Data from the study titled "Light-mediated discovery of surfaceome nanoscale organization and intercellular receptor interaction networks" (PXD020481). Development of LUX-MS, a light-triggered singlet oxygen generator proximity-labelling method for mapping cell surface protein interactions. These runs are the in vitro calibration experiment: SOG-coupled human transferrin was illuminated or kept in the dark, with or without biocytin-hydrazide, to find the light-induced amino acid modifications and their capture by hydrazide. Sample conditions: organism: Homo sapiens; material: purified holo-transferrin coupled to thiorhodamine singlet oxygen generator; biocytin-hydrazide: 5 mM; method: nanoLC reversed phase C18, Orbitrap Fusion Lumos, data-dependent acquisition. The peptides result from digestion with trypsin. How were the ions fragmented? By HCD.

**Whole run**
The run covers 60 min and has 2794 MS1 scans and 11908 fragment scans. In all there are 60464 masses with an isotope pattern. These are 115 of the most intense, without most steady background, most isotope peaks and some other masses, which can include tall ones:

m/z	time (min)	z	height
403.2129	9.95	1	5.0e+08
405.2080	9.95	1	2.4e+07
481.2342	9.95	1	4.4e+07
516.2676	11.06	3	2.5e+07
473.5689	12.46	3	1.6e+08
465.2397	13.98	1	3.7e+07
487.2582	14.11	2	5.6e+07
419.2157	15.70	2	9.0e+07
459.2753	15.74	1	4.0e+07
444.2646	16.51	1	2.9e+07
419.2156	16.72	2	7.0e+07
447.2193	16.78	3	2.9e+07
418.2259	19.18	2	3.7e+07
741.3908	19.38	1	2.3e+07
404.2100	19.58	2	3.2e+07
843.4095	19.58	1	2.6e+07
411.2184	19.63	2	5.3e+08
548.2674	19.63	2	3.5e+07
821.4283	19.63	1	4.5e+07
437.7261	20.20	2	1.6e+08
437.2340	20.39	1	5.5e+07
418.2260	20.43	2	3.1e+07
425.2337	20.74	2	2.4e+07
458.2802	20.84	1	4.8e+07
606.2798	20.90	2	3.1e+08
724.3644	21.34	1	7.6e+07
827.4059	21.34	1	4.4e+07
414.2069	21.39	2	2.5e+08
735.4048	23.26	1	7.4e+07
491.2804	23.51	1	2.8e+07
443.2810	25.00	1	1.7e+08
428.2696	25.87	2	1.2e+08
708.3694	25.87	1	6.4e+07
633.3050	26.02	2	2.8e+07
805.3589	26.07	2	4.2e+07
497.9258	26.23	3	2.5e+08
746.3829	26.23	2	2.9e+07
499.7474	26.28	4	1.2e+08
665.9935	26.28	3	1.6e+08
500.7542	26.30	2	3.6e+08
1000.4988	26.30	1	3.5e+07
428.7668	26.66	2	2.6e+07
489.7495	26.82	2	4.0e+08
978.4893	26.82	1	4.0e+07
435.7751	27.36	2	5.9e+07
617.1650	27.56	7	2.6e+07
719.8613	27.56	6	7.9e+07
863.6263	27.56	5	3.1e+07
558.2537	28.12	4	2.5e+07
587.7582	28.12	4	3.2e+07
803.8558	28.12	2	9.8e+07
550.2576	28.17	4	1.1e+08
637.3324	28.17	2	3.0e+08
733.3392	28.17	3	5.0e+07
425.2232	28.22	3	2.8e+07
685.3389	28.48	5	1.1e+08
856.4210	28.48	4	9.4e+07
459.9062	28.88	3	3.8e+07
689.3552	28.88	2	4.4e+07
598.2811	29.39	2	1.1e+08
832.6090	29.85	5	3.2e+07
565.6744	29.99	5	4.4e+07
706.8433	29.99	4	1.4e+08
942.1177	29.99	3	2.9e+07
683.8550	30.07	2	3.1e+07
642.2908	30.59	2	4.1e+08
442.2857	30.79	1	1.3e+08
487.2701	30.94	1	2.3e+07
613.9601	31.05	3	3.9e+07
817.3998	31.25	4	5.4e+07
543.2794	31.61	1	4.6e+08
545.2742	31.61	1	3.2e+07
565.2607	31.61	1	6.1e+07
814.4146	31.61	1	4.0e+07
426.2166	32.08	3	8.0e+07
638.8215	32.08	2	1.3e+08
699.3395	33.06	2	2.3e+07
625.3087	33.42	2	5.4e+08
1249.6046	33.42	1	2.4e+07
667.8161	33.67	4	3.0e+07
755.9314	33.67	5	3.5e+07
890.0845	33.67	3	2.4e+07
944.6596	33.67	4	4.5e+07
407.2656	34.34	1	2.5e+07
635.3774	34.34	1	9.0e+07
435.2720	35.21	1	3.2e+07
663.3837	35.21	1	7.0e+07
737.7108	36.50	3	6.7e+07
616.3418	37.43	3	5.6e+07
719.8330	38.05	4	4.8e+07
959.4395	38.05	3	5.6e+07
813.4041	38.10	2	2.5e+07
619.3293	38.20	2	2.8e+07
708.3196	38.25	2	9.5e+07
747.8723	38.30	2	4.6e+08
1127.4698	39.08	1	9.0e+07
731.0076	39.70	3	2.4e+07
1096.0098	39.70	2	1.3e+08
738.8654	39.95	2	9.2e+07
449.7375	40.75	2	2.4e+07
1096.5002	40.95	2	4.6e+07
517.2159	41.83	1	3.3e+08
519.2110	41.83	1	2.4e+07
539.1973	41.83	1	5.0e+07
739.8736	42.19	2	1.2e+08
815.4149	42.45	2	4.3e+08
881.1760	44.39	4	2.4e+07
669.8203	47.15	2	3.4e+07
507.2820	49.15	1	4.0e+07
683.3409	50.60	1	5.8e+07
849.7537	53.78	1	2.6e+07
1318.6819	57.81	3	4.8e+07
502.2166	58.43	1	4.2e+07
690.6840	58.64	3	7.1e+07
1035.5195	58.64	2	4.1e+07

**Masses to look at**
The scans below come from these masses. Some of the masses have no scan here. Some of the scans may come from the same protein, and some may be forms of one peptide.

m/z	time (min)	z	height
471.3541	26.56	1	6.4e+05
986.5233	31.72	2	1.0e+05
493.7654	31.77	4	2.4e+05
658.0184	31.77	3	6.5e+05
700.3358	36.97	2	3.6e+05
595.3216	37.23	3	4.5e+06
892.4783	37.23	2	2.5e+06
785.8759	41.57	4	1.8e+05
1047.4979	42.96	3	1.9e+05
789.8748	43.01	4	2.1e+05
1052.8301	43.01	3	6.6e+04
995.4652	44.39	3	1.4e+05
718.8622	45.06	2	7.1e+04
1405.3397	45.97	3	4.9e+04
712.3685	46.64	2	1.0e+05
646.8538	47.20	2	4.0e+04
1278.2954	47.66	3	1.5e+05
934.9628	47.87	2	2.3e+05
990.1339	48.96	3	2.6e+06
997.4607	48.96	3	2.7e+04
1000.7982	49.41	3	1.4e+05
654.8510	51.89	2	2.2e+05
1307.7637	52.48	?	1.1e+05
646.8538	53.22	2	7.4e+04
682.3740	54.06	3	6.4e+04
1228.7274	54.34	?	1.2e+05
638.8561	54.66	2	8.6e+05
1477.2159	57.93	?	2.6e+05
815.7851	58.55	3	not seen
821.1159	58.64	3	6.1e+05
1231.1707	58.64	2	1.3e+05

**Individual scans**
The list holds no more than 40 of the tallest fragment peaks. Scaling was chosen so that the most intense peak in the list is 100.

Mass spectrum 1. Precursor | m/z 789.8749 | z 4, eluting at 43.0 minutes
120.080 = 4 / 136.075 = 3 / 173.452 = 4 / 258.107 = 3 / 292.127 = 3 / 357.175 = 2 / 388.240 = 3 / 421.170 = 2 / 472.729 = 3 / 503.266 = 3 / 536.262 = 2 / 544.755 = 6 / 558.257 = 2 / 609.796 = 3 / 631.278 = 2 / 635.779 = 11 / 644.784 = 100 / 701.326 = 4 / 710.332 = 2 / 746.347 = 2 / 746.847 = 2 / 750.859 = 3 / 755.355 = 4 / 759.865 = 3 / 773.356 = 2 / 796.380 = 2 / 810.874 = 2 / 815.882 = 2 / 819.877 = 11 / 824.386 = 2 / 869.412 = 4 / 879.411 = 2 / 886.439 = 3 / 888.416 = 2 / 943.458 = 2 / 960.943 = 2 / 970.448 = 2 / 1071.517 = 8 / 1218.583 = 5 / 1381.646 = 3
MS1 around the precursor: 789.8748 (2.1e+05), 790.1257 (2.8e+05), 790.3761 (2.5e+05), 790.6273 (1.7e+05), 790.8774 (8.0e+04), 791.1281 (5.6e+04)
Ion assignments: 388.240 y3 | 503.266 y4 | 472.729 y9^2+ | 544.755 y11^2+ | 710.332 y13^2+ | 759.865 y14^2+ | 824.386 y15^2+ | 888.416 y16^2+ | 773.356 b8 | 886.439 b9 | 943.458 b10 | 1071.517 b11 | 536.262 b11^2+ | 1218.583 b12 | 609.796 b12^2+ | 1381.646 b13 | 755.355 b14^2+ | 819.877 b15^2+ | 869.412 b16^2+ | 644.784 y12-18^2+ | 701.326 y13-18^2+ | 750.859 y14-18^2+ | 879.411 y16-18^2+ | 960.943 y17-18^2+ | 746.347 b14-18^2+ | 746.847 b14-17^2+ | 810.874 b15-18^2+ | 258.107 internal-QE | 292.127 internal-YQ | 357.175 internal-QEV | 421.170 internal-YQE | 120.080 imm. F | 136.075 imm. Y
Interpretation: FSSHVGGTLGQFYQEVLW(diox)GSPAASDDGRR (85%)

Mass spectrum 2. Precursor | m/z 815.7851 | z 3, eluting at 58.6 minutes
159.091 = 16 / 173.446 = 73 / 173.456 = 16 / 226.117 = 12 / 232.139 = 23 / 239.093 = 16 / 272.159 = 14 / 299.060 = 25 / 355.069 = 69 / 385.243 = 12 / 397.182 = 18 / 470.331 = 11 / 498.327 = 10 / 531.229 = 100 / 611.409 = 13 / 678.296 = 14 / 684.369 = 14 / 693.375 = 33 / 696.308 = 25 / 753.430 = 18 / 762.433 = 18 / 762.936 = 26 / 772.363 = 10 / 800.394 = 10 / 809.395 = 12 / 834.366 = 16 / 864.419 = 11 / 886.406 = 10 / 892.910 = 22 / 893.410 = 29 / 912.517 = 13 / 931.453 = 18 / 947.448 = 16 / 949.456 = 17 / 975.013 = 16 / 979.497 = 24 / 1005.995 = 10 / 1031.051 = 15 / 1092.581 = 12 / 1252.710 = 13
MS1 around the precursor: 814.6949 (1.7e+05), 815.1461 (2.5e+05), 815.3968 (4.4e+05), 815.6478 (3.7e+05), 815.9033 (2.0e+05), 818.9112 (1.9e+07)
Ion assignments: 232.139 y2 | 696.308 y5 | 809.395 y6 | 979.497 y8 | 1092.581 y9 | 1031.051 y18^2+ | 272.159 b3 | 385.243 b4 | 498.327 b5 | 611.409 b6 | 1252.710 b12 | 762.433 b15^2+ | 531.229 y4-18 | 678.296 y5-18 | 753.430 b15-18^2+ | 470.331 a5 | 159.091 imm. W | 762.936 b15^2+ 13C
Interpretation: TGLLLLSDPDKVTIGLLFW(ox)DGR (70%)

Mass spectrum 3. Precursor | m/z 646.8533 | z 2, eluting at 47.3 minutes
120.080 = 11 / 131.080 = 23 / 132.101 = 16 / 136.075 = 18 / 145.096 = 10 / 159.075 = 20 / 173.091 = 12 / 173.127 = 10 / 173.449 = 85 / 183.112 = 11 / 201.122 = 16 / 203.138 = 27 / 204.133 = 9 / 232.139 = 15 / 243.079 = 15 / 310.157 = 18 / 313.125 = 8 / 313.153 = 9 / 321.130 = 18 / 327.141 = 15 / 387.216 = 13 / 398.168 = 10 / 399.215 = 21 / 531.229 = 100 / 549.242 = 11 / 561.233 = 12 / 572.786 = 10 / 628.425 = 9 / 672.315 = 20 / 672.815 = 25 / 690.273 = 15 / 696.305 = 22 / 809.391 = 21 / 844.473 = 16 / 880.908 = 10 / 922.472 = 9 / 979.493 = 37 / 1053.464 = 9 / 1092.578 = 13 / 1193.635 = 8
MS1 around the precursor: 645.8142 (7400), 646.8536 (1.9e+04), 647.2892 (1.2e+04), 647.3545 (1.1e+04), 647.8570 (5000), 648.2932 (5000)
Ion assignments: 232.139 y2 | 549.242 y4 | 696.305 y5 | 809.391 y6 | 922.472 y7 | 979.493 y8 | 1092.578 y9 | 1193.635 y10 | 201.122 b2 | 531.229 y4-18 | 183.112 b2-18 | 173.127 a2 | 120.080 imm. F
Interpretation: VTIGLLFW(ox)DGR (75%)

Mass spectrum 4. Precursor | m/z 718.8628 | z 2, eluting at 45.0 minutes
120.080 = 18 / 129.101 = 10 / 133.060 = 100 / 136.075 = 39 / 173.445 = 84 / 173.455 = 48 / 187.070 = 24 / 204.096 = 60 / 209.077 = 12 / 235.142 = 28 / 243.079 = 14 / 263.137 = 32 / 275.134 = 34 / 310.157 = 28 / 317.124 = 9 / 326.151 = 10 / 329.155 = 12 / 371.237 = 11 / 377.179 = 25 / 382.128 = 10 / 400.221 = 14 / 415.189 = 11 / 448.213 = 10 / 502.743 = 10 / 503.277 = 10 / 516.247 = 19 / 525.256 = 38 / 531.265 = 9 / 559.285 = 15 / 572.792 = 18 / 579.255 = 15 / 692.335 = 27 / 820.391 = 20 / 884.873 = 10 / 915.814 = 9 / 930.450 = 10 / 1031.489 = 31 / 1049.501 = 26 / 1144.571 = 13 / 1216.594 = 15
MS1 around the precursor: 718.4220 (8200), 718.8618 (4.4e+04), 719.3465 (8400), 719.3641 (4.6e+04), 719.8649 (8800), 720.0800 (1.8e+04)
Ion assignments: 133.060 y1 | 204.096 y2 | 275.134 y3 | 263.137 b2 | 377.179 b3 | 579.255 b4 | 692.335 b5 | 820.391 b6 | 1049.501 b8 | 187.070 y2-17 | 1031.489 b8-18 | 1144.571 b9-18 | 1216.594 b10-17 | 235.142 a2 | 317.124 internal-NW(ox) | 136.075 imm. Y
Interpretation: YVNW(ox)IQQTIAAN (90%)

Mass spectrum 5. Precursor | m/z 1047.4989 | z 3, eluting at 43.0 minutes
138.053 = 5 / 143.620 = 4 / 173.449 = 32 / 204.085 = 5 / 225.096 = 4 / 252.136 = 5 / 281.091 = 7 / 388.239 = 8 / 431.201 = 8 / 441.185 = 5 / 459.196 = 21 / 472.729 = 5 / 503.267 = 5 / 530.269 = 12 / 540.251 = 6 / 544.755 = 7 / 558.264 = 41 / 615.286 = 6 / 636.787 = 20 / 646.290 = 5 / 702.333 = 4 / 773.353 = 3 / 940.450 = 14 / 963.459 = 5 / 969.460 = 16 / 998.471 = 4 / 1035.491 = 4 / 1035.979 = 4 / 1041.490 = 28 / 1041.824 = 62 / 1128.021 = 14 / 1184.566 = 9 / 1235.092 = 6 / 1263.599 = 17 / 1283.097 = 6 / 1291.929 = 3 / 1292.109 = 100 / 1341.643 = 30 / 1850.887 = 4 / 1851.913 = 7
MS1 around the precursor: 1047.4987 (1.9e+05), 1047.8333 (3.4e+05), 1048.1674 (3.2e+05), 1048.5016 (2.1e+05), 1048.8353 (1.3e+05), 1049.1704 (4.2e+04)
Ion assignments: 388.239 y3 | 503.267 y4 | 252.136 y4^2+ | 472.729 y9^2+ | 544.755 y11^2+ | 702.333 y13^2+ | 1035.491 y18^2+ | 1128.021 y20^2+ | 1184.566 y21^2+ | 1235.092 y22^2+ | 1263.599 y23^2+ | 1292.109 y24^2+ | 1341.643 y25^2+ | 940.450 y26^3+ | 969.460 y27^3+ | 998.471 y28^3+ | 459.196 b4 | 558.264 b5 | 615.286 b6 | 773.353 b8 | 1850.887 b17 | 636.787 y12-18^2+ | 1283.097 y24-18^2+ | 441.185 b4-18 | 540.251 b5-18 | 431.201 a4 | 530.269 a5 | 1041.490 precursor-18^3+ | 1041.824 precursor-17^3+ | 225.096 internal-SH
Interpretation: FSSHVGGTLGQFYQEVLW(ox)GSPAASDDGRR (40%)

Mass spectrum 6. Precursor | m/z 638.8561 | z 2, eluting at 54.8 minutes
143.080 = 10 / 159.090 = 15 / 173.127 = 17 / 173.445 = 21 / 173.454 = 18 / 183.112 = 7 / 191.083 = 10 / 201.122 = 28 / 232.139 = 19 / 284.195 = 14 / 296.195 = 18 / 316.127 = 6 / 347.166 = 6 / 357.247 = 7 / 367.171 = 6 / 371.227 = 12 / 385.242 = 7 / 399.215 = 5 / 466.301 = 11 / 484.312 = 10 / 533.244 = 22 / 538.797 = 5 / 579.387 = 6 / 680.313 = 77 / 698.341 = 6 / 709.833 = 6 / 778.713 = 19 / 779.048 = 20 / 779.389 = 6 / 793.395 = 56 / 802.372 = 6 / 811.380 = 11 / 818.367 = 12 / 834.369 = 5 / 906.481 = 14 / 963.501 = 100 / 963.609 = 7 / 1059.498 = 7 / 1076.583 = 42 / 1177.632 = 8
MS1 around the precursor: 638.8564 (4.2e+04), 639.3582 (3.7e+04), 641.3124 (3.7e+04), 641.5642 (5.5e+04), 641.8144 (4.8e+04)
Ion assignments: 232.139 y2 | 347.166 y3 | 533.244 y4 | 680.313 y5 | 793.395 y6 | 906.481 y7 | 963.501 y8 | 1076.583 y9 | 538.797 y9^2+ | 1177.632 y10 | 201.122 b2 | 371.227 b4 | 484.312 b5 | 183.112 b2-18 | 296.195 b3-18 | 466.301 b5-18 | 579.387 b6-18 | 173.127 a2 | 284.195 internal-IGL | 385.242 internal-TIGL | 159.090 imm. W
Interpretation: VTIGLLFWDGR (99%)

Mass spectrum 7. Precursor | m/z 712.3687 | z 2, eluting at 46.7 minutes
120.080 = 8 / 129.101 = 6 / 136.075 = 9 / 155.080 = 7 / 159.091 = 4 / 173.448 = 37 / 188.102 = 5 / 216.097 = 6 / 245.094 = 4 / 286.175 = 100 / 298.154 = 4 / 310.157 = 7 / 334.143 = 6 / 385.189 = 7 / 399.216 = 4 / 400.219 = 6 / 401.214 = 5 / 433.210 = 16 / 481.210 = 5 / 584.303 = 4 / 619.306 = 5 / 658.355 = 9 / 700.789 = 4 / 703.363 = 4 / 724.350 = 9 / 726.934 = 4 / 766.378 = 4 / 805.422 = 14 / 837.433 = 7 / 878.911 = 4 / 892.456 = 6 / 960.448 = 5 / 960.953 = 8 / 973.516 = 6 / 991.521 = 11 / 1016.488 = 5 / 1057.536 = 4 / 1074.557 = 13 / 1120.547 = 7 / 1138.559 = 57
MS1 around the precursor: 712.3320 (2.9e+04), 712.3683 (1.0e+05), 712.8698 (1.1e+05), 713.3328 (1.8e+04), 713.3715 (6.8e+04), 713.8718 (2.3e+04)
Ion assignments: 286.175 y3 | 433.210 y4 | 619.306 y6 | 766.378 y7 | 658.355 b5 | 805.422 b6 | 892.456 b7 | 991.521 b8 | 1138.559 b9 | 298.154 b2-17 | 973.516 b8-18 | 1074.557 b9-64 | 1120.547 b9-18 | 703.363 precursor-18^2+ | 155.080 internal-PG | 245.094 internal-M(ox)P | 334.143 internal-SVM(ox) | 481.210 internal-FSVM(ox) | 120.080 imm. F | 159.091 imm. W
Interpretation: WKETLFSVM(ox)PGL (85%)

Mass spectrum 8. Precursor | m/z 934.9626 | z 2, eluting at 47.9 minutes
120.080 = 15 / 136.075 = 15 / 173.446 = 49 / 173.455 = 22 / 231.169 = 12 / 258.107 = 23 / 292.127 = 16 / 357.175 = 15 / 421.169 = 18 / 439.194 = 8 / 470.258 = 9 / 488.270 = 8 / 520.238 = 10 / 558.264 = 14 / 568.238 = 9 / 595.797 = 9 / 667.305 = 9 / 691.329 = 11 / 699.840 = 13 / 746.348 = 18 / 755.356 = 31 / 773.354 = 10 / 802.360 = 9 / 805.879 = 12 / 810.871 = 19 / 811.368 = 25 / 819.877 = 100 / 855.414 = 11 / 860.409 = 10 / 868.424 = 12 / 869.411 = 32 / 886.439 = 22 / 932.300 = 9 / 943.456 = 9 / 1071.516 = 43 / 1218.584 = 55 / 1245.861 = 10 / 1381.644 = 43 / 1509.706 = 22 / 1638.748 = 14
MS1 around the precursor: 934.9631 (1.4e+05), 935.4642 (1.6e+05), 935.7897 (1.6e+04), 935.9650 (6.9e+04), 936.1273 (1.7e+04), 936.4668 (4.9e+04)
Compared with scan 1, the neutral mass is about 1287.56 Da lighter. Shared peaks include that scan's b9, b10, b11, b12, b13, b14^2+, b15^2+ and b16^2+.
Ion assignments: 231.169 y2 | 488.270 y4 | 558.264 b5 | 773.354 b8 | 886.439 b9 | 943.456 b10 | 1071.516 b11 | 1218.584 b12 | 1381.644 b13 | 691.329 b13^2+ | 1509.706 b14 | 755.356 b14^2+ | 1638.748 b15 | 819.877 b15^2+ | 869.411 b16^2+ | 470.258 y4-18 | 868.424 b9-18 | 746.348 b14-18^2+ | 810.871 b15-18^2+ | 811.368 b15-17^2+ | 860.409 b16-18^2+ | 258.107 internal-QE | 292.127 internal-YQ | 357.175 internal-QEV | 421.169 internal-YQE | 439.194 internal-QFY | 520.238 internal-YQEV | 568.238 internal-FYQE | 120.080 imm. F | 136.075 imm. Y
Interpretation: FSSHVGGTLGQFYQEVL (99%)

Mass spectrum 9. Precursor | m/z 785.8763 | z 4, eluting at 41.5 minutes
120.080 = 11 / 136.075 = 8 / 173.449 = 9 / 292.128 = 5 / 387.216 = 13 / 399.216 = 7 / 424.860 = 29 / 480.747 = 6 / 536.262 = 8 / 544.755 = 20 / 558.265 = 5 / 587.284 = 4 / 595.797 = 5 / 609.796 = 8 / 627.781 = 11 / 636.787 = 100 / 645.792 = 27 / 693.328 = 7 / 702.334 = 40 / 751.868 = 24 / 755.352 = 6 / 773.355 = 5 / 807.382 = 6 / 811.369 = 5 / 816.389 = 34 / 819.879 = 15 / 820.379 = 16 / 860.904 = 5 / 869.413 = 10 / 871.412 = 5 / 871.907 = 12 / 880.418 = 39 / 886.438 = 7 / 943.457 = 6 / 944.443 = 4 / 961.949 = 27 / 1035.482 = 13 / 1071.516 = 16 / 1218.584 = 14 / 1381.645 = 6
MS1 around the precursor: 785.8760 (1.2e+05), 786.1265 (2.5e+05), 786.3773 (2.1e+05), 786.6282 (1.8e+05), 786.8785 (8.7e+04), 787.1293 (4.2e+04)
Ion assignments: 944.443 y9 | 544.755 y11^2+ | 645.792 y12^2+ | 702.334 y13^2+ | 751.868 y14^2+ | 816.389 y15^2+ | 880.418 y16^2+ | 587.284 y16^3+ | 961.949 y17^2+ | 1035.482 y18^2+ | 558.265 b5 | 773.355 b8 | 886.438 b9 | 943.457 b10 | 1071.516 b11 | 536.262 b11^2+ | 1218.584 b12 | 609.796 b12^2+ | 1381.645 b13 | 755.352 b14^2+ | 819.879 b15^2+ | 869.413 b16^2+ | 636.787 y12-18^2+ | 693.328 y13-18^2+ | 807.382 y15-18^2+ | 871.412 y16-18^2+ | 871.907 y16-17^2+ | 811.369 b15-17^2+ | 860.904 b16-17^2+ | 292.128 internal-YQ | 120.080 imm. F | 136.075 imm. Y | 820.379 b15^2+ 13C
Interpretation: FSSHVGGTLGQFYQEVLW(ox)GSPAASDDGRR (40%)

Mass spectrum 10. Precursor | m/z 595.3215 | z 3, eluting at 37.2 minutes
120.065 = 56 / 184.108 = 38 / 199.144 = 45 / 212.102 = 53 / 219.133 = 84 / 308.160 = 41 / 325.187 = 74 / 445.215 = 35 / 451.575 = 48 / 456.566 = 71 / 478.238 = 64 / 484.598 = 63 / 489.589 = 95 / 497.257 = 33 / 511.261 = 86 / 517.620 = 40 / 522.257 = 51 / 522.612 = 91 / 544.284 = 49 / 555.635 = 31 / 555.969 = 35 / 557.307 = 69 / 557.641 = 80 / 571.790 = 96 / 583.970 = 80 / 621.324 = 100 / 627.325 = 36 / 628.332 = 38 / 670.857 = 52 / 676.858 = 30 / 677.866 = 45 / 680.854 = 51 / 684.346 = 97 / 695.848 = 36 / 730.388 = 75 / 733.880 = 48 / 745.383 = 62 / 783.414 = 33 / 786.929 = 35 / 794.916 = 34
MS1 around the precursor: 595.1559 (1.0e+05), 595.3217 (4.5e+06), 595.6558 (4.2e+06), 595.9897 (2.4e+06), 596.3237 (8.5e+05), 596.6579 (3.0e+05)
Ion assignments: 120.065 y1 | 219.133 y2 | 680.854 y12^2+ | 730.388 y13^2+ | 786.929 y14^2+ | 557.307 y15^3+ | 212.102 b2 | 325.187 b3 | 684.346 b12^2+ | 733.880 b13^2+ | 783.414 b14^2+ | 308.160 b3-17 | 184.108 a2 | 557.641 y15^3+ 13C
Interpretation: NPLVWVHASPEHVVVT (90%)

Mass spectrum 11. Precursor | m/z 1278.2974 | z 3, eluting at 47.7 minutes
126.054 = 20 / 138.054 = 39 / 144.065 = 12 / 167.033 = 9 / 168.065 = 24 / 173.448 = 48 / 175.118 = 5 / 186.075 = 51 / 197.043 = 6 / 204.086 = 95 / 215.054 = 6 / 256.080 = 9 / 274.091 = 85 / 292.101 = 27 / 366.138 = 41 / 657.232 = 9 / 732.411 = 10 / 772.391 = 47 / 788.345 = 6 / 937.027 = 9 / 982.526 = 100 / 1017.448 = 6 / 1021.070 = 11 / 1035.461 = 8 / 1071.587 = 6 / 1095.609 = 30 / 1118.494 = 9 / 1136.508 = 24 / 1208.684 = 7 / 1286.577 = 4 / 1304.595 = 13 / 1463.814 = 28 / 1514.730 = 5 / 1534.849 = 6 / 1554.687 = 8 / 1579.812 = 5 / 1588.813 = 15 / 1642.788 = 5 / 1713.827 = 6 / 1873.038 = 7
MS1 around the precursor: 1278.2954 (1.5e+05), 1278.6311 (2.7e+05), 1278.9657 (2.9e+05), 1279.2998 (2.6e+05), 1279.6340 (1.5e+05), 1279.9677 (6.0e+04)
Ion assignments: no assignments
Interpretation: no peptide assigned

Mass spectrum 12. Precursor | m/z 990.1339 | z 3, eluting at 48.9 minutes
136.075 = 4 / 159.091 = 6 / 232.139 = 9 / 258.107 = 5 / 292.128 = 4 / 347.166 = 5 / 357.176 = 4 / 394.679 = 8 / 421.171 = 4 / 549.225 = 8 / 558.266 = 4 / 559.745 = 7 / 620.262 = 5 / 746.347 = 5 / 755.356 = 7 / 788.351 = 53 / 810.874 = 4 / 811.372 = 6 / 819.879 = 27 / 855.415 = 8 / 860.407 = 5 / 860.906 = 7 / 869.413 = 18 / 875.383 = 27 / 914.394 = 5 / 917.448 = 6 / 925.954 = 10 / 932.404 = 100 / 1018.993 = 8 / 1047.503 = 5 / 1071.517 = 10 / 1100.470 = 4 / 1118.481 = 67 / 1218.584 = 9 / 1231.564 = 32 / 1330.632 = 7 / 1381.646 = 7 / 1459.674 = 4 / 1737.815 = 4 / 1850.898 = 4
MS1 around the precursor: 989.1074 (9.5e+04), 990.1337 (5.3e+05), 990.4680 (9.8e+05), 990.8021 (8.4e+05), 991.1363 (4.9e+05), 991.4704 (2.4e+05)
Compared with scan 8, this peptide measures about 1099.47 Da heavier. Recurring here: that scan's b5, b11, b12, b13, b14^2+, b15^2+ and b16^2+. Shifted by that mass: that scan's y2 to 1330.632 (y13 here).
Ion assignments: 232.139 y2 | 347.166 y3 | 549.225 y5 | 620.262 y6 | 788.351 y8 | 394.679 y8^2+ | 875.383 y9 | 932.404 y10 | 1118.481 y11 | 559.745 y11^2+ | 1231.564 y12 | 1330.632 y13 | 1459.674 y14 | 558.266 b5 | 1071.517 b11 | 1218.584 b12 | 1381.646 b13 | 755.356 b14^2+ | 819.879 b15^2+ | 1737.815 b16 | 869.413 b16^2+ | 1850.898 b17 | 925.954 b17^2+ | 1018.993 b18^2+ | 1047.503 b19^2+ | 914.394 y10-18 | 1100.470 y11-18 | 746.347 b14-18^2+ | 810.874 b15-18^2+ | 811.372 b15-17^2+ | 860.407 b16-18^2+ | 860.906 b16-17^2+ | 917.448 b17-17^2+ | 258.107 internal-QE | 292.128 internal-YQ | 357.176 internal-QEV | 421.171 internal-YQE | 136.075 imm. Y | 159.091 imm. W
Interpretation: FSSHVGGTLGQFYQEVLWGSPAASDDGR (99%)

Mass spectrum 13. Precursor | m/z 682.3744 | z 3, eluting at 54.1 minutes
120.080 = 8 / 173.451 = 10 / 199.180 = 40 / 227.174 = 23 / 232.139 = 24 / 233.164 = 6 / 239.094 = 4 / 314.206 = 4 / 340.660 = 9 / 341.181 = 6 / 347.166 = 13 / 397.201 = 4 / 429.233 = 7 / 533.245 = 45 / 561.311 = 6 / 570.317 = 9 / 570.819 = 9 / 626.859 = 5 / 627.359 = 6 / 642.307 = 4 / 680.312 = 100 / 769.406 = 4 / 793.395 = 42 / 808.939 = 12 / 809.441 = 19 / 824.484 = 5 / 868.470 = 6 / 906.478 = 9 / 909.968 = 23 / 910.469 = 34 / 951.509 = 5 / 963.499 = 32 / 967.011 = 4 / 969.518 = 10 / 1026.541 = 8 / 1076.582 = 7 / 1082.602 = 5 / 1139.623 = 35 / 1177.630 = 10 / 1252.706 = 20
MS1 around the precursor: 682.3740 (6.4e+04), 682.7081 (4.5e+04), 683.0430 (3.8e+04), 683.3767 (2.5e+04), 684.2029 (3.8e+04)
Compared with scan 6, this peptide measures about 768.40 Da heavier. The peaks in common include that scan's y3, y4, y5, y6, y7, y8, y9 and y10. Shifted by that mass: scan 6's b2 to 969.518 (b9 here), b4 to 1139.623 (b11 here), b5 to 1252.706 (b12 here).
Ion assignments: 232.139 y2 | 347.166 y3 | 533.245 y4 | 680.312 y5 | 340.660 y5^2+ | 793.395 y6 | 397.201 y6^2+ | 906.478 y7 | 963.499 y8 | 1076.582 y9 | 1177.630 y10 | 808.939 y14^2+ | 909.968 y16^2+ | 227.174 b2 | 314.206 b3 | 429.233 b4 | 769.406 b7 | 868.470 b8 | 969.518 b9 | 1082.602 b10 | 1139.623 b11 | 570.317 b11^2+ | 1252.706 b12 | 626.859 b12^2+ | 951.509 b9-18 | 561.311 b11-18^2+ | 199.180 a2 | 341.181 internal-PDK | 120.080 imm. F | 570.819 b11^2+ 13C | 627.359 b12^2+ 13C | 809.441 y14^2+ 13C | 910.469 y16^2+ 13C
Interpretation: LLSDPDKVTIGLLFWDGR (99%)

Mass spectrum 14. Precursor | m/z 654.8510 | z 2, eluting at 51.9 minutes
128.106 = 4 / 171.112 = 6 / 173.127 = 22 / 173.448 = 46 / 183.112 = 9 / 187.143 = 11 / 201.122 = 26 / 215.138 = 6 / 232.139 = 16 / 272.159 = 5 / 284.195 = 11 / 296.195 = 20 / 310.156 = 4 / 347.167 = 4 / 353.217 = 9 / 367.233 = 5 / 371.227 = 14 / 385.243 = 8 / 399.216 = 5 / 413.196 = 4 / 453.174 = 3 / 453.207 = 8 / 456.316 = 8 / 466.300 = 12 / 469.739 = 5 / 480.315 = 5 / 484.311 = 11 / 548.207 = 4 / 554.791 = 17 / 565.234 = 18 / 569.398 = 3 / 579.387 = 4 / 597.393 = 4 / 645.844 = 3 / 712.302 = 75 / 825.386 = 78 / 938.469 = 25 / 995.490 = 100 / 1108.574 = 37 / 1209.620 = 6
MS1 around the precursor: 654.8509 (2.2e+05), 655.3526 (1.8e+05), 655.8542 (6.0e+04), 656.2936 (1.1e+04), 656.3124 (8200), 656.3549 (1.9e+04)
Compared with scan 6, this peptide measures about 31.99 Da heavier. Recurring here: that scan's b2, b4, b5, y2 and y3. Shifted by that mass: scan 6's y4 to 565.234, y5 to 712.302, y6 to 825.386, y7 to 938.469, y8 to 995.490.
Ion assignments: 232.139 y2 | 347.167 y3 | 565.234 y4 | 712.302 y5 | 825.386 y6 | 413.196 y6^2+ | 938.469 y7 | 469.739 y7^2+ | 995.490 y8 | 1108.574 y9 | 554.791 y9^2+ | 1209.620 y10 | 201.122 b2 | 371.227 b4 | 484.311 b5 | 597.393 b6 | 548.207 y4-17 | 183.112 b2-18 | 296.195 b3-18 | 353.217 b4-18 | 466.300 b5-18 | 579.387 b6-18 | 173.127 a2 | 456.316 a5 | 569.398 a6 | 645.844 precursor-18^2+ | 171.112 internal-IG | 187.143 internal-TI-28 | 215.138 internal-TI | 272.159 internal-TIG | 284.195 internal-IGL | 385.243 internal-TIGL
Interpretation: VTIGLLFW(diox)DGR (90%)

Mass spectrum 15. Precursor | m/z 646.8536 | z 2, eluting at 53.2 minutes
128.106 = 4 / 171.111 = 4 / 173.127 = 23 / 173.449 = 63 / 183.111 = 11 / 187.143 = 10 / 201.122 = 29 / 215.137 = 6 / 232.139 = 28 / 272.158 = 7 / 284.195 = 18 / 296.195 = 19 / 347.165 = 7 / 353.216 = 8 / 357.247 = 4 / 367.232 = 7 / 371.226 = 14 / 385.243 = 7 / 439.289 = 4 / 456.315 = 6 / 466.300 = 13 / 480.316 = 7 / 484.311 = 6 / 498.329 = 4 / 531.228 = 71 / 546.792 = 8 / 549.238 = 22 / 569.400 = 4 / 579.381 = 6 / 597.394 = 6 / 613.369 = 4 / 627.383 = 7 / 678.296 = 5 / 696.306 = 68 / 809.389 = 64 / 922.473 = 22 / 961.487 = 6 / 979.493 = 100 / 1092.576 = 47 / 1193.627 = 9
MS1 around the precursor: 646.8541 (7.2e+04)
Relative to scan 6, the neutral mass is about 16.00 Da heavier. The peaks in common include that scan's b2, b4, b5, y2 and y3. Shifted by that mass: scan 6's y4 to 549.238, y5 to 696.306, y6 to 809.389, y7 to 922.473, y8 to 979.493.
Ion assignments: 232.139 y2 | 347.165 y3 | 549.238 y4 | 696.306 y5 | 809.389 y6 | 922.473 y7 | 979.493 y8 | 1092.576 y9 | 546.792 y9^2+ | 1193.627 y10 | 201.122 b2 | 371.226 b4 | 484.311 b5 | 597.394 b6 | 531.228 y4-18 | 678.296 y5-18 | 961.487 y8-18 | 183.111 b2-18 | 296.195 b3-18 | 353.216 b4-18 | 466.300 b5-18 | 579.381 b6-18 | 173.127 a2 | 456.315 a5 | 569.400 a6 | 171.111 internal-IG | 187.143 internal-TI-28 | 215.137 internal-TI | 272.158 internal-TIG | 284.195 internal-IGL | 385.243 internal-TIGL
Interpretation: VTIGLLFW(ox)DGR (90%)

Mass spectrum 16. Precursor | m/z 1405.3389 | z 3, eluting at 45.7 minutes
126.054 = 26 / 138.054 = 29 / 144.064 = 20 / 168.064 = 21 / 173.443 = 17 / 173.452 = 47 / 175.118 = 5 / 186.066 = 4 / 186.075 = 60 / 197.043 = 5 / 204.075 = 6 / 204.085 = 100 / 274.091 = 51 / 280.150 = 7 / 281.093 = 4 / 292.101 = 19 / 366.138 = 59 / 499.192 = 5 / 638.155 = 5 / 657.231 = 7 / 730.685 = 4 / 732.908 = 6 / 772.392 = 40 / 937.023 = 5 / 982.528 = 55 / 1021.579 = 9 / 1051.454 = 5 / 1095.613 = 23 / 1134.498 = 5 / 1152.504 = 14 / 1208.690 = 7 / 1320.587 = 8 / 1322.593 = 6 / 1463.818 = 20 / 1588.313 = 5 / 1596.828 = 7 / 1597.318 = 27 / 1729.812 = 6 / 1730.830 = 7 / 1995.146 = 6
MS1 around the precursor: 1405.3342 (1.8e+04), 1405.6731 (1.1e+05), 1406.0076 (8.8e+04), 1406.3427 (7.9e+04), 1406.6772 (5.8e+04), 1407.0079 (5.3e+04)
Ion assignments: no assignments
Interpretation: no confident match

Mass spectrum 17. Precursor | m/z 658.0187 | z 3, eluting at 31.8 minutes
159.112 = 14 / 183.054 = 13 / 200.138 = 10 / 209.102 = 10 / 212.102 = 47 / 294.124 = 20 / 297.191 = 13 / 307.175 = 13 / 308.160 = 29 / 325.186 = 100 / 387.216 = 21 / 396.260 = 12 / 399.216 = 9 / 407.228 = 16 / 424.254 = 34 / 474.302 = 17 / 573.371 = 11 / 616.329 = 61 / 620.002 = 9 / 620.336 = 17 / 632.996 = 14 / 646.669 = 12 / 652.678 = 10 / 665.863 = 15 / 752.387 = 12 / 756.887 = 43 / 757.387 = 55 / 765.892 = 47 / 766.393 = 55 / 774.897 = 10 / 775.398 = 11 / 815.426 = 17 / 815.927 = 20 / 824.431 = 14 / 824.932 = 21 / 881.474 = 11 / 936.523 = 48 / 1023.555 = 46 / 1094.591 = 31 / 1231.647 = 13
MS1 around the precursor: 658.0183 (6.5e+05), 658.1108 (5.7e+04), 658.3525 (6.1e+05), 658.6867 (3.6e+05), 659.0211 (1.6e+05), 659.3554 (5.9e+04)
Relative to scan 10, the neutral mass is about 188.09 Da heavier. The peaks in common include that scan's b2 and b3. Moved by the same mass, divided by the ion's charge: that scan's y12^2+ to 774.897 (y13^2+ here), y13^2+ to 824.431 (y14^2+ here), y15^3+ to 620.002 (y16^3+ here).
Ion assignments: 474.302 y4 | 573.371 y5 | 936.523 y8 | 1023.555 y9 | 1094.591 y10 | 1231.647 y11 | 616.329 y11^2+ | 665.863 y12^2+ | 774.897 y13^2+ | 824.431 y14^2+ | 620.002 y16^3+ | 212.102 b2 | 325.186 b3 | 424.254 b4 | 765.892 y13-18^2+ | 815.426 y14-18^2+ | 307.175 b3-18 | 308.160 b3-17 | 407.228 b4-17 | 297.191 a3 | 396.260 a4 | 209.102 internal-HA | 620.336 y16^3+ 13C | 766.393 y13-18^2+ 13C | 775.398 y13^2+ 13C | 815.927 y14-18^2+ 13C | 824.932 y14^2+ 13C
Interpretation: NPLVW(diox)VHASPEHVVVTR (90%)

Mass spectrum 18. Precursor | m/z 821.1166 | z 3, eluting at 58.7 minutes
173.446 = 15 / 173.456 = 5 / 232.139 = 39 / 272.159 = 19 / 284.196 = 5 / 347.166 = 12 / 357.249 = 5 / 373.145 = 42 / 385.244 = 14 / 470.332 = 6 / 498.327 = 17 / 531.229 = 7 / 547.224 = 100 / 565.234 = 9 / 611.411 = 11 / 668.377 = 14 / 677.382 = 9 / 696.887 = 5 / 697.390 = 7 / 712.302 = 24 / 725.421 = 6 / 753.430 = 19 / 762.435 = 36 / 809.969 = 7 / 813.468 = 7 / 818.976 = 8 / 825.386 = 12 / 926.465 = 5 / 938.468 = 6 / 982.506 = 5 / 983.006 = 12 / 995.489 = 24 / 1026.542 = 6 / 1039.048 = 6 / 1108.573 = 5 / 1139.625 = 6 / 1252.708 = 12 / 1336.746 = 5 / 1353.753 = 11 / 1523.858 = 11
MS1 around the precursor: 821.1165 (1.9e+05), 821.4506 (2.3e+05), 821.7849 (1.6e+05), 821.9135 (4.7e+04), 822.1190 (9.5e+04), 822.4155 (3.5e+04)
Against scan 14, this peptide measures about 1152.64 Da heavier. Shared peaks include that scan's y2, y3, y4, y5, y6, y7, y8 and y9. Moved by the same mass: scan 14's b2 to 1353.753 (b13 here), b4 to 1523.858 (b15 here).
Ion assignments: 232.139 y2 | 347.166 y3 | 565.234 y4 | 712.302 y5 | 825.386 y6 | 938.468 y7 | 995.489 y8 | 1108.573 y9 | 982.506 y17^2+ | 1039.048 y18^2+ | 272.159 b3 | 385.244 b4 | 498.327 b5 | 611.411 b6 | 813.468 b8 | 1252.708 b12 | 1353.753 b13 | 677.382 b13^2+ | 1523.858 b15 | 762.435 b15^2+ | 818.976 b16^2+ | 547.224 y4-18 | 668.377 b13-18^2+ | 753.430 b15-18^2+ | 809.969 b16-18^2+ | 357.249 a4 | 470.332 a5 | 284.196 internal-GLL | 983.006 y17^2+ 13C
Interpretation: TGLLLLSDPDKVTIGLLFW(diox)DGR (90%)

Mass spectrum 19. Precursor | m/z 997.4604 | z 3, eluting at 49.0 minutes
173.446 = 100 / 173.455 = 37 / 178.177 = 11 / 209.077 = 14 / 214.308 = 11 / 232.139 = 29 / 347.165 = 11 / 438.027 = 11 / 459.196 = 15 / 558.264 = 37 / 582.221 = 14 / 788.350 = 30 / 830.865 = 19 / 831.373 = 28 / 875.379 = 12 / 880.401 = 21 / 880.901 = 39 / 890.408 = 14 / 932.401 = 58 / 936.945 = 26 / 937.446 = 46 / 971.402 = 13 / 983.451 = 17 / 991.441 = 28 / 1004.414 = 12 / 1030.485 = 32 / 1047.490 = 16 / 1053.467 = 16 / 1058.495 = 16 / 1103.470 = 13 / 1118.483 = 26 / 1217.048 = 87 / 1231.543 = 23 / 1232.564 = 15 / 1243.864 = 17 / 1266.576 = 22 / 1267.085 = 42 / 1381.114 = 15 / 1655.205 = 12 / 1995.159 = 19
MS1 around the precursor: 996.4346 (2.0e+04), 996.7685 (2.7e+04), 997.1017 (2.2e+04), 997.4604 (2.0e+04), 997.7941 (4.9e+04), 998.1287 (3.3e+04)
Ion assignments: 232.139 y2 | 347.165 y3 | 788.350 y8 | 875.379 y9 | 932.401 y10 | 1118.483 y11 | 1217.048 y23^2+ | 1266.576 y24^2+ | 890.408 y25^3+ | 459.196 b4 | 558.264 b5 | 830.865 b15^2+ | 880.401 b16^2+ | 936.945 b17^2+ | 1058.495 b19^2+ | 991.441 precursor-18^3+ | 831.373 b15^2+ 13C | 880.901 b16^2+ 13C | 937.446 b17^2+ 13C | 1267.085 y24^2+ 13C
Interpretation: FSSHVGGTLGQFYQEVLWGSPAASDDGR with a sodium ion in place of a proton (+21.982 Da); the site is not settled (40%)

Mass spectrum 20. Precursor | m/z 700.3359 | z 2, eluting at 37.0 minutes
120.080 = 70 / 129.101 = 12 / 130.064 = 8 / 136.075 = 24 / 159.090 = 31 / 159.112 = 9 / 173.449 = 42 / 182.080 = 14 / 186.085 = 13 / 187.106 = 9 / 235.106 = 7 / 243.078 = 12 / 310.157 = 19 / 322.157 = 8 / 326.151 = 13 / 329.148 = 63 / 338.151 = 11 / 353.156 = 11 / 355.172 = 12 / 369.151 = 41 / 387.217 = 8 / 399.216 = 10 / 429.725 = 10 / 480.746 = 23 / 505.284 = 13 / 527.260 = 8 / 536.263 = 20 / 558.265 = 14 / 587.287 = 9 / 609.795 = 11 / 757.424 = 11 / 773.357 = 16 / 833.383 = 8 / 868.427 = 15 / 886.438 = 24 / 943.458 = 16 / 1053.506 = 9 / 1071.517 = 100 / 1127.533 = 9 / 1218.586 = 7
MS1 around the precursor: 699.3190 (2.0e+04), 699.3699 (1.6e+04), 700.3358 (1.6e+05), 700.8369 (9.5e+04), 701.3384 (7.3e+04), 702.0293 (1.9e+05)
Against scan 8, the neutral mass is about 469.25 Da lighter. Recurring here: scan 8's b5, b8, b9, b10, b11 and b12.
Ion assignments: 182.080 y1 | 329.148 y2 | 235.106 b2 | 558.265 b5 | 773.357 b8 | 886.438 b9 | 943.458 b10 | 1071.517 b11 | 536.263 b11^2+ | 1218.586 b12 | 609.795 b12^2+ | 868.427 b9-18 | 1053.506 b11-18 | 527.260 b11-18^2+ | 186.085 internal-GQ | 120.080 imm. F | 136.075 imm. Y
Interpretation: FSSHVGGTLGQFY (99%)

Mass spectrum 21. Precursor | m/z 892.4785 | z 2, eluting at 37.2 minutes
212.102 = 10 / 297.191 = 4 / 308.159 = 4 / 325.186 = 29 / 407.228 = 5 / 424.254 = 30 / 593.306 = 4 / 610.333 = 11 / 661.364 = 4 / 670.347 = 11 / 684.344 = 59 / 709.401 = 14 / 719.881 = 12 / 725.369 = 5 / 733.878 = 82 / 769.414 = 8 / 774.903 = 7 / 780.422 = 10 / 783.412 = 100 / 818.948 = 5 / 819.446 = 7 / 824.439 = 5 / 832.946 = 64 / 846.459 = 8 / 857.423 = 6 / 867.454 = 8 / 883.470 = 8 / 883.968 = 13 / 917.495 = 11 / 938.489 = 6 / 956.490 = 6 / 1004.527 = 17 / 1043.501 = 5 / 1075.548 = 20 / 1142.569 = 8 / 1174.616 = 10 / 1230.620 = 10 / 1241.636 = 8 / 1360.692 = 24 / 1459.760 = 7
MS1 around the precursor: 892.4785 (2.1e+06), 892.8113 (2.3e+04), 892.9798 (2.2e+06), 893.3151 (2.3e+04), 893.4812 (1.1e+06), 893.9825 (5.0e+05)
Same neutral mass as scan 10, at another charge and at about the same time. Recurring here: that scan's b2, b3, b12^2+, b13^2+ and b14^2+.
Ion assignments: 780.422 y7 | 867.454 y8 | 938.489 y9 | 1075.548 y10 | 1174.616 y11 | 1360.692 y12 | 1459.760 y13 | 212.102 b2 | 325.186 b3 | 424.254 b4 | 610.333 b5 | 709.401 b6 | 846.459 b7 | 917.495 b8 | 1004.527 b9 | 1230.620 b11 | 684.344 b12^2+ | 733.878 b13^2+ | 783.412 b14^2+ | 832.946 b15^2+ | 308.159 b3-17 | 407.228 b4-17 | 593.306 b5-17 | 725.369 b13-17^2+ | 774.903 b14-17^2+ | 824.439 b15-17^2+ | 297.191 a3 | 883.470 precursor-18^2+ | 883.968 precursor-17^2+ | 661.364 internal-PEHVVV
Interpretation: NPLVWVHASPEHVVVT (99%)

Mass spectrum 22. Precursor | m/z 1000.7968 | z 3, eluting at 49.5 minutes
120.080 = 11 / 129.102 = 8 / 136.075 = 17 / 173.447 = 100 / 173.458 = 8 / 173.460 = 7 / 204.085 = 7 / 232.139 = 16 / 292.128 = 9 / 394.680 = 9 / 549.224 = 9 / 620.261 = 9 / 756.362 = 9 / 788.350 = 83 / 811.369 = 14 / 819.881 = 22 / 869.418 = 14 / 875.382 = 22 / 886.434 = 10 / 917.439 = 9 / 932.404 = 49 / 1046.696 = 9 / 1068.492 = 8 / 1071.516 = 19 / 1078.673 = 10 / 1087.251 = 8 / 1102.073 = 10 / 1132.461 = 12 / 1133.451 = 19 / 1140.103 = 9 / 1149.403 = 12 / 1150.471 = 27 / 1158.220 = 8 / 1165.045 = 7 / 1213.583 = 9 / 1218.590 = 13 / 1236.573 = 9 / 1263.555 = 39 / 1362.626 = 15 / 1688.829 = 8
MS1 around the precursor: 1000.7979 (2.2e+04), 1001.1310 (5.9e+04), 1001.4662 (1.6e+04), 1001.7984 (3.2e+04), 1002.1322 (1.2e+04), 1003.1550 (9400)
Ion assignments: 232.139 y2 | 549.224 y5 | 620.261 y6 | 788.350 y8 | 394.680 y8^2+ | 875.382 y9 | 932.404 y10 | 1150.471 y11 | 1263.555 y12 | 1362.626 y13 | 1165.045 y21^2+ | 886.434 b9 | 1071.516 b11 | 1218.590 b12 | 819.881 b15^2+ | 869.418 b16^2+ | 1132.461 y11-18 | 1133.451 y11-17 | 811.369 b15-17^2+ | 917.439 b17-17^2+ | 292.128 internal-YQ | 120.080 imm. F | 136.075 imm. Y
Interpretation: FSSHVGGTLGQFYQEVLW(diox)GSPAASDDGR (40%)

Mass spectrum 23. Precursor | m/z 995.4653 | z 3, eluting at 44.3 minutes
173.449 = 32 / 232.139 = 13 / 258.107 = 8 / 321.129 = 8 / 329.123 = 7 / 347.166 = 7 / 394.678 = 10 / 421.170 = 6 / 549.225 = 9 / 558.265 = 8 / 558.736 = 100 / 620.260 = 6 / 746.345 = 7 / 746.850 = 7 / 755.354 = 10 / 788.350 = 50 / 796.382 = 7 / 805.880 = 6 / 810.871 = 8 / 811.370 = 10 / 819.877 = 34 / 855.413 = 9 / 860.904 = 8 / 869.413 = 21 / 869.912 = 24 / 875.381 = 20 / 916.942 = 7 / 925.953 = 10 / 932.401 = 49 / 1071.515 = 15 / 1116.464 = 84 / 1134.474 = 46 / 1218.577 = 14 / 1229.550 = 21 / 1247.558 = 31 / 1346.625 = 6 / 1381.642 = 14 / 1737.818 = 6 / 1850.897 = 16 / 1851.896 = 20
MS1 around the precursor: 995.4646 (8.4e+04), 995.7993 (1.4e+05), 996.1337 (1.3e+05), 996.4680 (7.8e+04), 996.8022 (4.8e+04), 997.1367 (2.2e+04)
Relative to scan 12, this peptide measures about 15.99 Da heavier. The peaks in common include scan 12's y2, y3, y5, y6, y8, y8^2+, y9 and y10. Shifted by that mass: scan 12's y11 to 1134.474, y12 to 1247.558, y13 to 1346.625.
Ion assignments: 232.139 y2 | 347.166 y3 | 549.225 y5 | 620.260 y6 | 788.350 y8 | 394.678 y8^2+ | 875.381 y9 | 932.401 y10 | 1134.474 y11 | 1247.558 y12 | 1346.625 y13 | 558.265 b5 | 1071.515 b11 | 1218.577 b12 | 1381.642 b13 | 755.354 b14^2+ | 819.877 b15^2+ | 1737.818 b16 | 869.413 b16^2+ | 1850.897 b17 | 925.953 b17^2+ | 1116.464 y11-18 | 558.736 y11-18^2+ | 1229.550 y12-18 | 746.345 b14-18^2+ | 746.850 b14-17^2+ | 810.871 b15-18^2+ | 811.370 b15-17^2+ | 860.904 b16-17^2+ | 916.942 b17-18^2+ | 258.107 internal-QE | 421.170 internal-YQE | 869.912 b16^2+ 13C | 1851.896 b17 13C
Interpretation: FSSHVGGTLGQFYQEVLW(ox)GSPAASDDGR (90%)

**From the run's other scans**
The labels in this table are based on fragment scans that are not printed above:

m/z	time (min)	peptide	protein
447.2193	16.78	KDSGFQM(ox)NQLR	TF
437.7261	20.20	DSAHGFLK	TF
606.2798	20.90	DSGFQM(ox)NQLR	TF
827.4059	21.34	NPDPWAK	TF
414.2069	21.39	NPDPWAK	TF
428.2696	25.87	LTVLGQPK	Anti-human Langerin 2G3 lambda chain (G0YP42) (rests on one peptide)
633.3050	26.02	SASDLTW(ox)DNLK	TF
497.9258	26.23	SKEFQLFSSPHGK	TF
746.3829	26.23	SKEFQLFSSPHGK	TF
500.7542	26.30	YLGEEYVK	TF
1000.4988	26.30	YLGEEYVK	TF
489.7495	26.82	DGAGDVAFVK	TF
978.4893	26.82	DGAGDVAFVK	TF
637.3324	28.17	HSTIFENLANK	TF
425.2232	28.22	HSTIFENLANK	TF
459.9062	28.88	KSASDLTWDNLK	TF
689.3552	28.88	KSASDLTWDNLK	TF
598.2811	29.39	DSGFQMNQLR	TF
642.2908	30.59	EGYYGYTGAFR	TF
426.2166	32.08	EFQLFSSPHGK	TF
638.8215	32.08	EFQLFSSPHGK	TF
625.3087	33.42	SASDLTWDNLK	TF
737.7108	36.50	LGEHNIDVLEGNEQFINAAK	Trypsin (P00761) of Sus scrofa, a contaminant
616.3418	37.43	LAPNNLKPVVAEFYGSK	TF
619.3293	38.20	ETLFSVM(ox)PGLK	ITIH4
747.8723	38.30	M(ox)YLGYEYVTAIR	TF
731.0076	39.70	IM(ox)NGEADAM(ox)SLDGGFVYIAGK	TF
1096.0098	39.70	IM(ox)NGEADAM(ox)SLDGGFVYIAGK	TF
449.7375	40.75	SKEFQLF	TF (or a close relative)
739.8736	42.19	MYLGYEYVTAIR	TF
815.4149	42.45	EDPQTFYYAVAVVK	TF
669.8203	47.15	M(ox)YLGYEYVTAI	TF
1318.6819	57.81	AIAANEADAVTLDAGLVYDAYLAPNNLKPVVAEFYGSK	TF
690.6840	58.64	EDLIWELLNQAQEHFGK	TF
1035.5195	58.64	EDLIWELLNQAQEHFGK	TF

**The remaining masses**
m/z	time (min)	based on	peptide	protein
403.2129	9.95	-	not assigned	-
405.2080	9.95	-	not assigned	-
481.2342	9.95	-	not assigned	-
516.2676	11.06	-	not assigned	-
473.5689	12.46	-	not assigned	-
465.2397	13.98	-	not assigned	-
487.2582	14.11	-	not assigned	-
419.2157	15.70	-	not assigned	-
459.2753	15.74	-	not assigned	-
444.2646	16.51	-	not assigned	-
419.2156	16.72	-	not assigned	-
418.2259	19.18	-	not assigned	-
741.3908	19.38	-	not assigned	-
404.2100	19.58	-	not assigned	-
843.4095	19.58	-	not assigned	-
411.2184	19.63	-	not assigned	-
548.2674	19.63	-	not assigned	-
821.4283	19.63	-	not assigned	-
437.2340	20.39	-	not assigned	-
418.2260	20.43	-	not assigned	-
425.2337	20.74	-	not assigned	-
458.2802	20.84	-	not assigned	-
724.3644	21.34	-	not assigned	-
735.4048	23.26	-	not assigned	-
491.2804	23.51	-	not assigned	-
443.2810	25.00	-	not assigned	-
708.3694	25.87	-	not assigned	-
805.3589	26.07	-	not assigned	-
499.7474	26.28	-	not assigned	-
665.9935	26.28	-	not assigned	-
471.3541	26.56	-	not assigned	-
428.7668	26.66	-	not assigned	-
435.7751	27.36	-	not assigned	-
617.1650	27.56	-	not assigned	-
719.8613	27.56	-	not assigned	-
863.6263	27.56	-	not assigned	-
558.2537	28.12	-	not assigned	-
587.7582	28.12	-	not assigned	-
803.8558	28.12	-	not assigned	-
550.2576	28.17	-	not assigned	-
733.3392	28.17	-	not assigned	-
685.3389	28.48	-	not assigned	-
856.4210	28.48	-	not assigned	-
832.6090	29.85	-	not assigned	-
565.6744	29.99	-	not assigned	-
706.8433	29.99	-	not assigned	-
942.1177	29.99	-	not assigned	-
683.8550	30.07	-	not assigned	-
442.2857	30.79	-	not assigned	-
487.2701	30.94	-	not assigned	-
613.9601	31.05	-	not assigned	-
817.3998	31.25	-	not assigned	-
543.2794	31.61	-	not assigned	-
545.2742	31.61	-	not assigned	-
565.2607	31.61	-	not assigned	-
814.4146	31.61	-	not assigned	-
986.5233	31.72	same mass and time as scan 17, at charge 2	NPLVW(diox)VHASPEHVVVTR	ITIH4
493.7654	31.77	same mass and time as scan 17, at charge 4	NPLVW(diox)VHASPEHVVVTR	ITIH4
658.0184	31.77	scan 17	NPLVW(diox)VHASPEHVVVTR	ITIH4
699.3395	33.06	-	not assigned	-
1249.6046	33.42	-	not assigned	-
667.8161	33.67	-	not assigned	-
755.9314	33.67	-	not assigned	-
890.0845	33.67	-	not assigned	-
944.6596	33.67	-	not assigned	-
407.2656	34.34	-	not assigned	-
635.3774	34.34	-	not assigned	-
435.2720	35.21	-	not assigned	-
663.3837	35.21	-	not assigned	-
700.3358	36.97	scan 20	FSSHVGGTLGQFY	ITIH4
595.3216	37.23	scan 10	NPLVWVHASPEHVVVT	ITIH4
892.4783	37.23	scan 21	NPLVWVHASPEHVVVT	ITIH4
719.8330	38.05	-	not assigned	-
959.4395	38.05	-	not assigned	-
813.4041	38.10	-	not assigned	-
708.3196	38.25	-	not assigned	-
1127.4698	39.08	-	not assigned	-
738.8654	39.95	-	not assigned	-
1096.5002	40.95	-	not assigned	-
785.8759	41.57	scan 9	FSSHVGGTLGQFYQEVLW(ox)GSPAASDDGRR (only a guess)	ITIH4, if the peptide is right
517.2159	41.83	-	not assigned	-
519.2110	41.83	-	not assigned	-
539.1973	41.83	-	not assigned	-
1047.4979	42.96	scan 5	FSSHVGGTLGQFYQEVLW(ox)GSPAASDDGRR (only a guess)	ITIH4, if the peptide is right
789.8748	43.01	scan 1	FSSHVGGTLGQFYQEVLW(diox)GSPAASDDGRR	ITIH4
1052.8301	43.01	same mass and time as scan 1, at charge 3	FSSHVGGTLGQFYQEVLW(diox)GSPAASDDGRR	ITIH4
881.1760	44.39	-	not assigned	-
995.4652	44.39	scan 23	FSSHVGGTLGQFYQEVLW(ox)GSPAASDDGR	ITIH4
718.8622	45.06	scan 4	YVNW(ox)IQQTIAAN	Trypsin (P00761) of Sus scrofa, a contaminant
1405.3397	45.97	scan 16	not assigned	-
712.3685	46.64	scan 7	WKETLFSVM(ox)PGL	ITIH4
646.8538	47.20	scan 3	VTIGLLFW(ox)DGR (uncertain)	ITIH4, if the peptide is right
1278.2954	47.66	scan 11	not assigned	-
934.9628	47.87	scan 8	FSSHVGGTLGQFYQEVL	ITIH4
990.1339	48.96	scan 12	FSSHVGGTLGQFYQEVLWGSPAASDDGR	ITIH4
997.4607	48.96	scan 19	FSSHVGGTLGQFYQEVLWGSPAASDDGR with a sodium ion in place of a proton (+21.982 Da) (unlocalised) (only a guess)	ITIH4, if the peptide is right
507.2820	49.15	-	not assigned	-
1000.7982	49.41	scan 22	FSSHVGGTLGQFYQEVLW(diox)GSPAASDDGR (only a guess)	ITIH4, if the peptide is right
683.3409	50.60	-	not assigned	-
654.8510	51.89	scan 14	VTIGLLFW(diox)DGR	ITIH4
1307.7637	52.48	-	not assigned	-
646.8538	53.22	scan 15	VTIGLLFW(ox)DGR	ITIH4
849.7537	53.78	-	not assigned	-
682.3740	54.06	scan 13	LLSDPDKVTIGLLFWDGR	ITIH4
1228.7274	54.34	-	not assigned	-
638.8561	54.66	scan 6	VTIGLLFWDGR	ITIH4
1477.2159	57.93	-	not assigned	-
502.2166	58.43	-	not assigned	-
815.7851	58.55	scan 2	TGLLLLSDPDKVTIGLLFW(ox)DGR (uncertain)	ITIH4, if the peptide is right
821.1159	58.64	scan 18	TGLLLLSDPDKVTIGLLFW(diox)DGR	ITIH4
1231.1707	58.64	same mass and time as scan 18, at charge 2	TGLLLLSDPDKVTIGLLFW(diox)DGR	ITIH4

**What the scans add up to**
- Scans 1, 6, 7, 8, 10, 12, 13, 14, 15, 17, 18, 20, 21 and 23: 10 peptides of Inter-alpha-trypsin inhibitor heavy chain H4 (ITIH4, Q14624). These scans cover residues 789-805, 814-825, 832-853 and 867-895 of its 930 residues. Scans 2, 3, 5, 9, 19 and 22 may belong here too.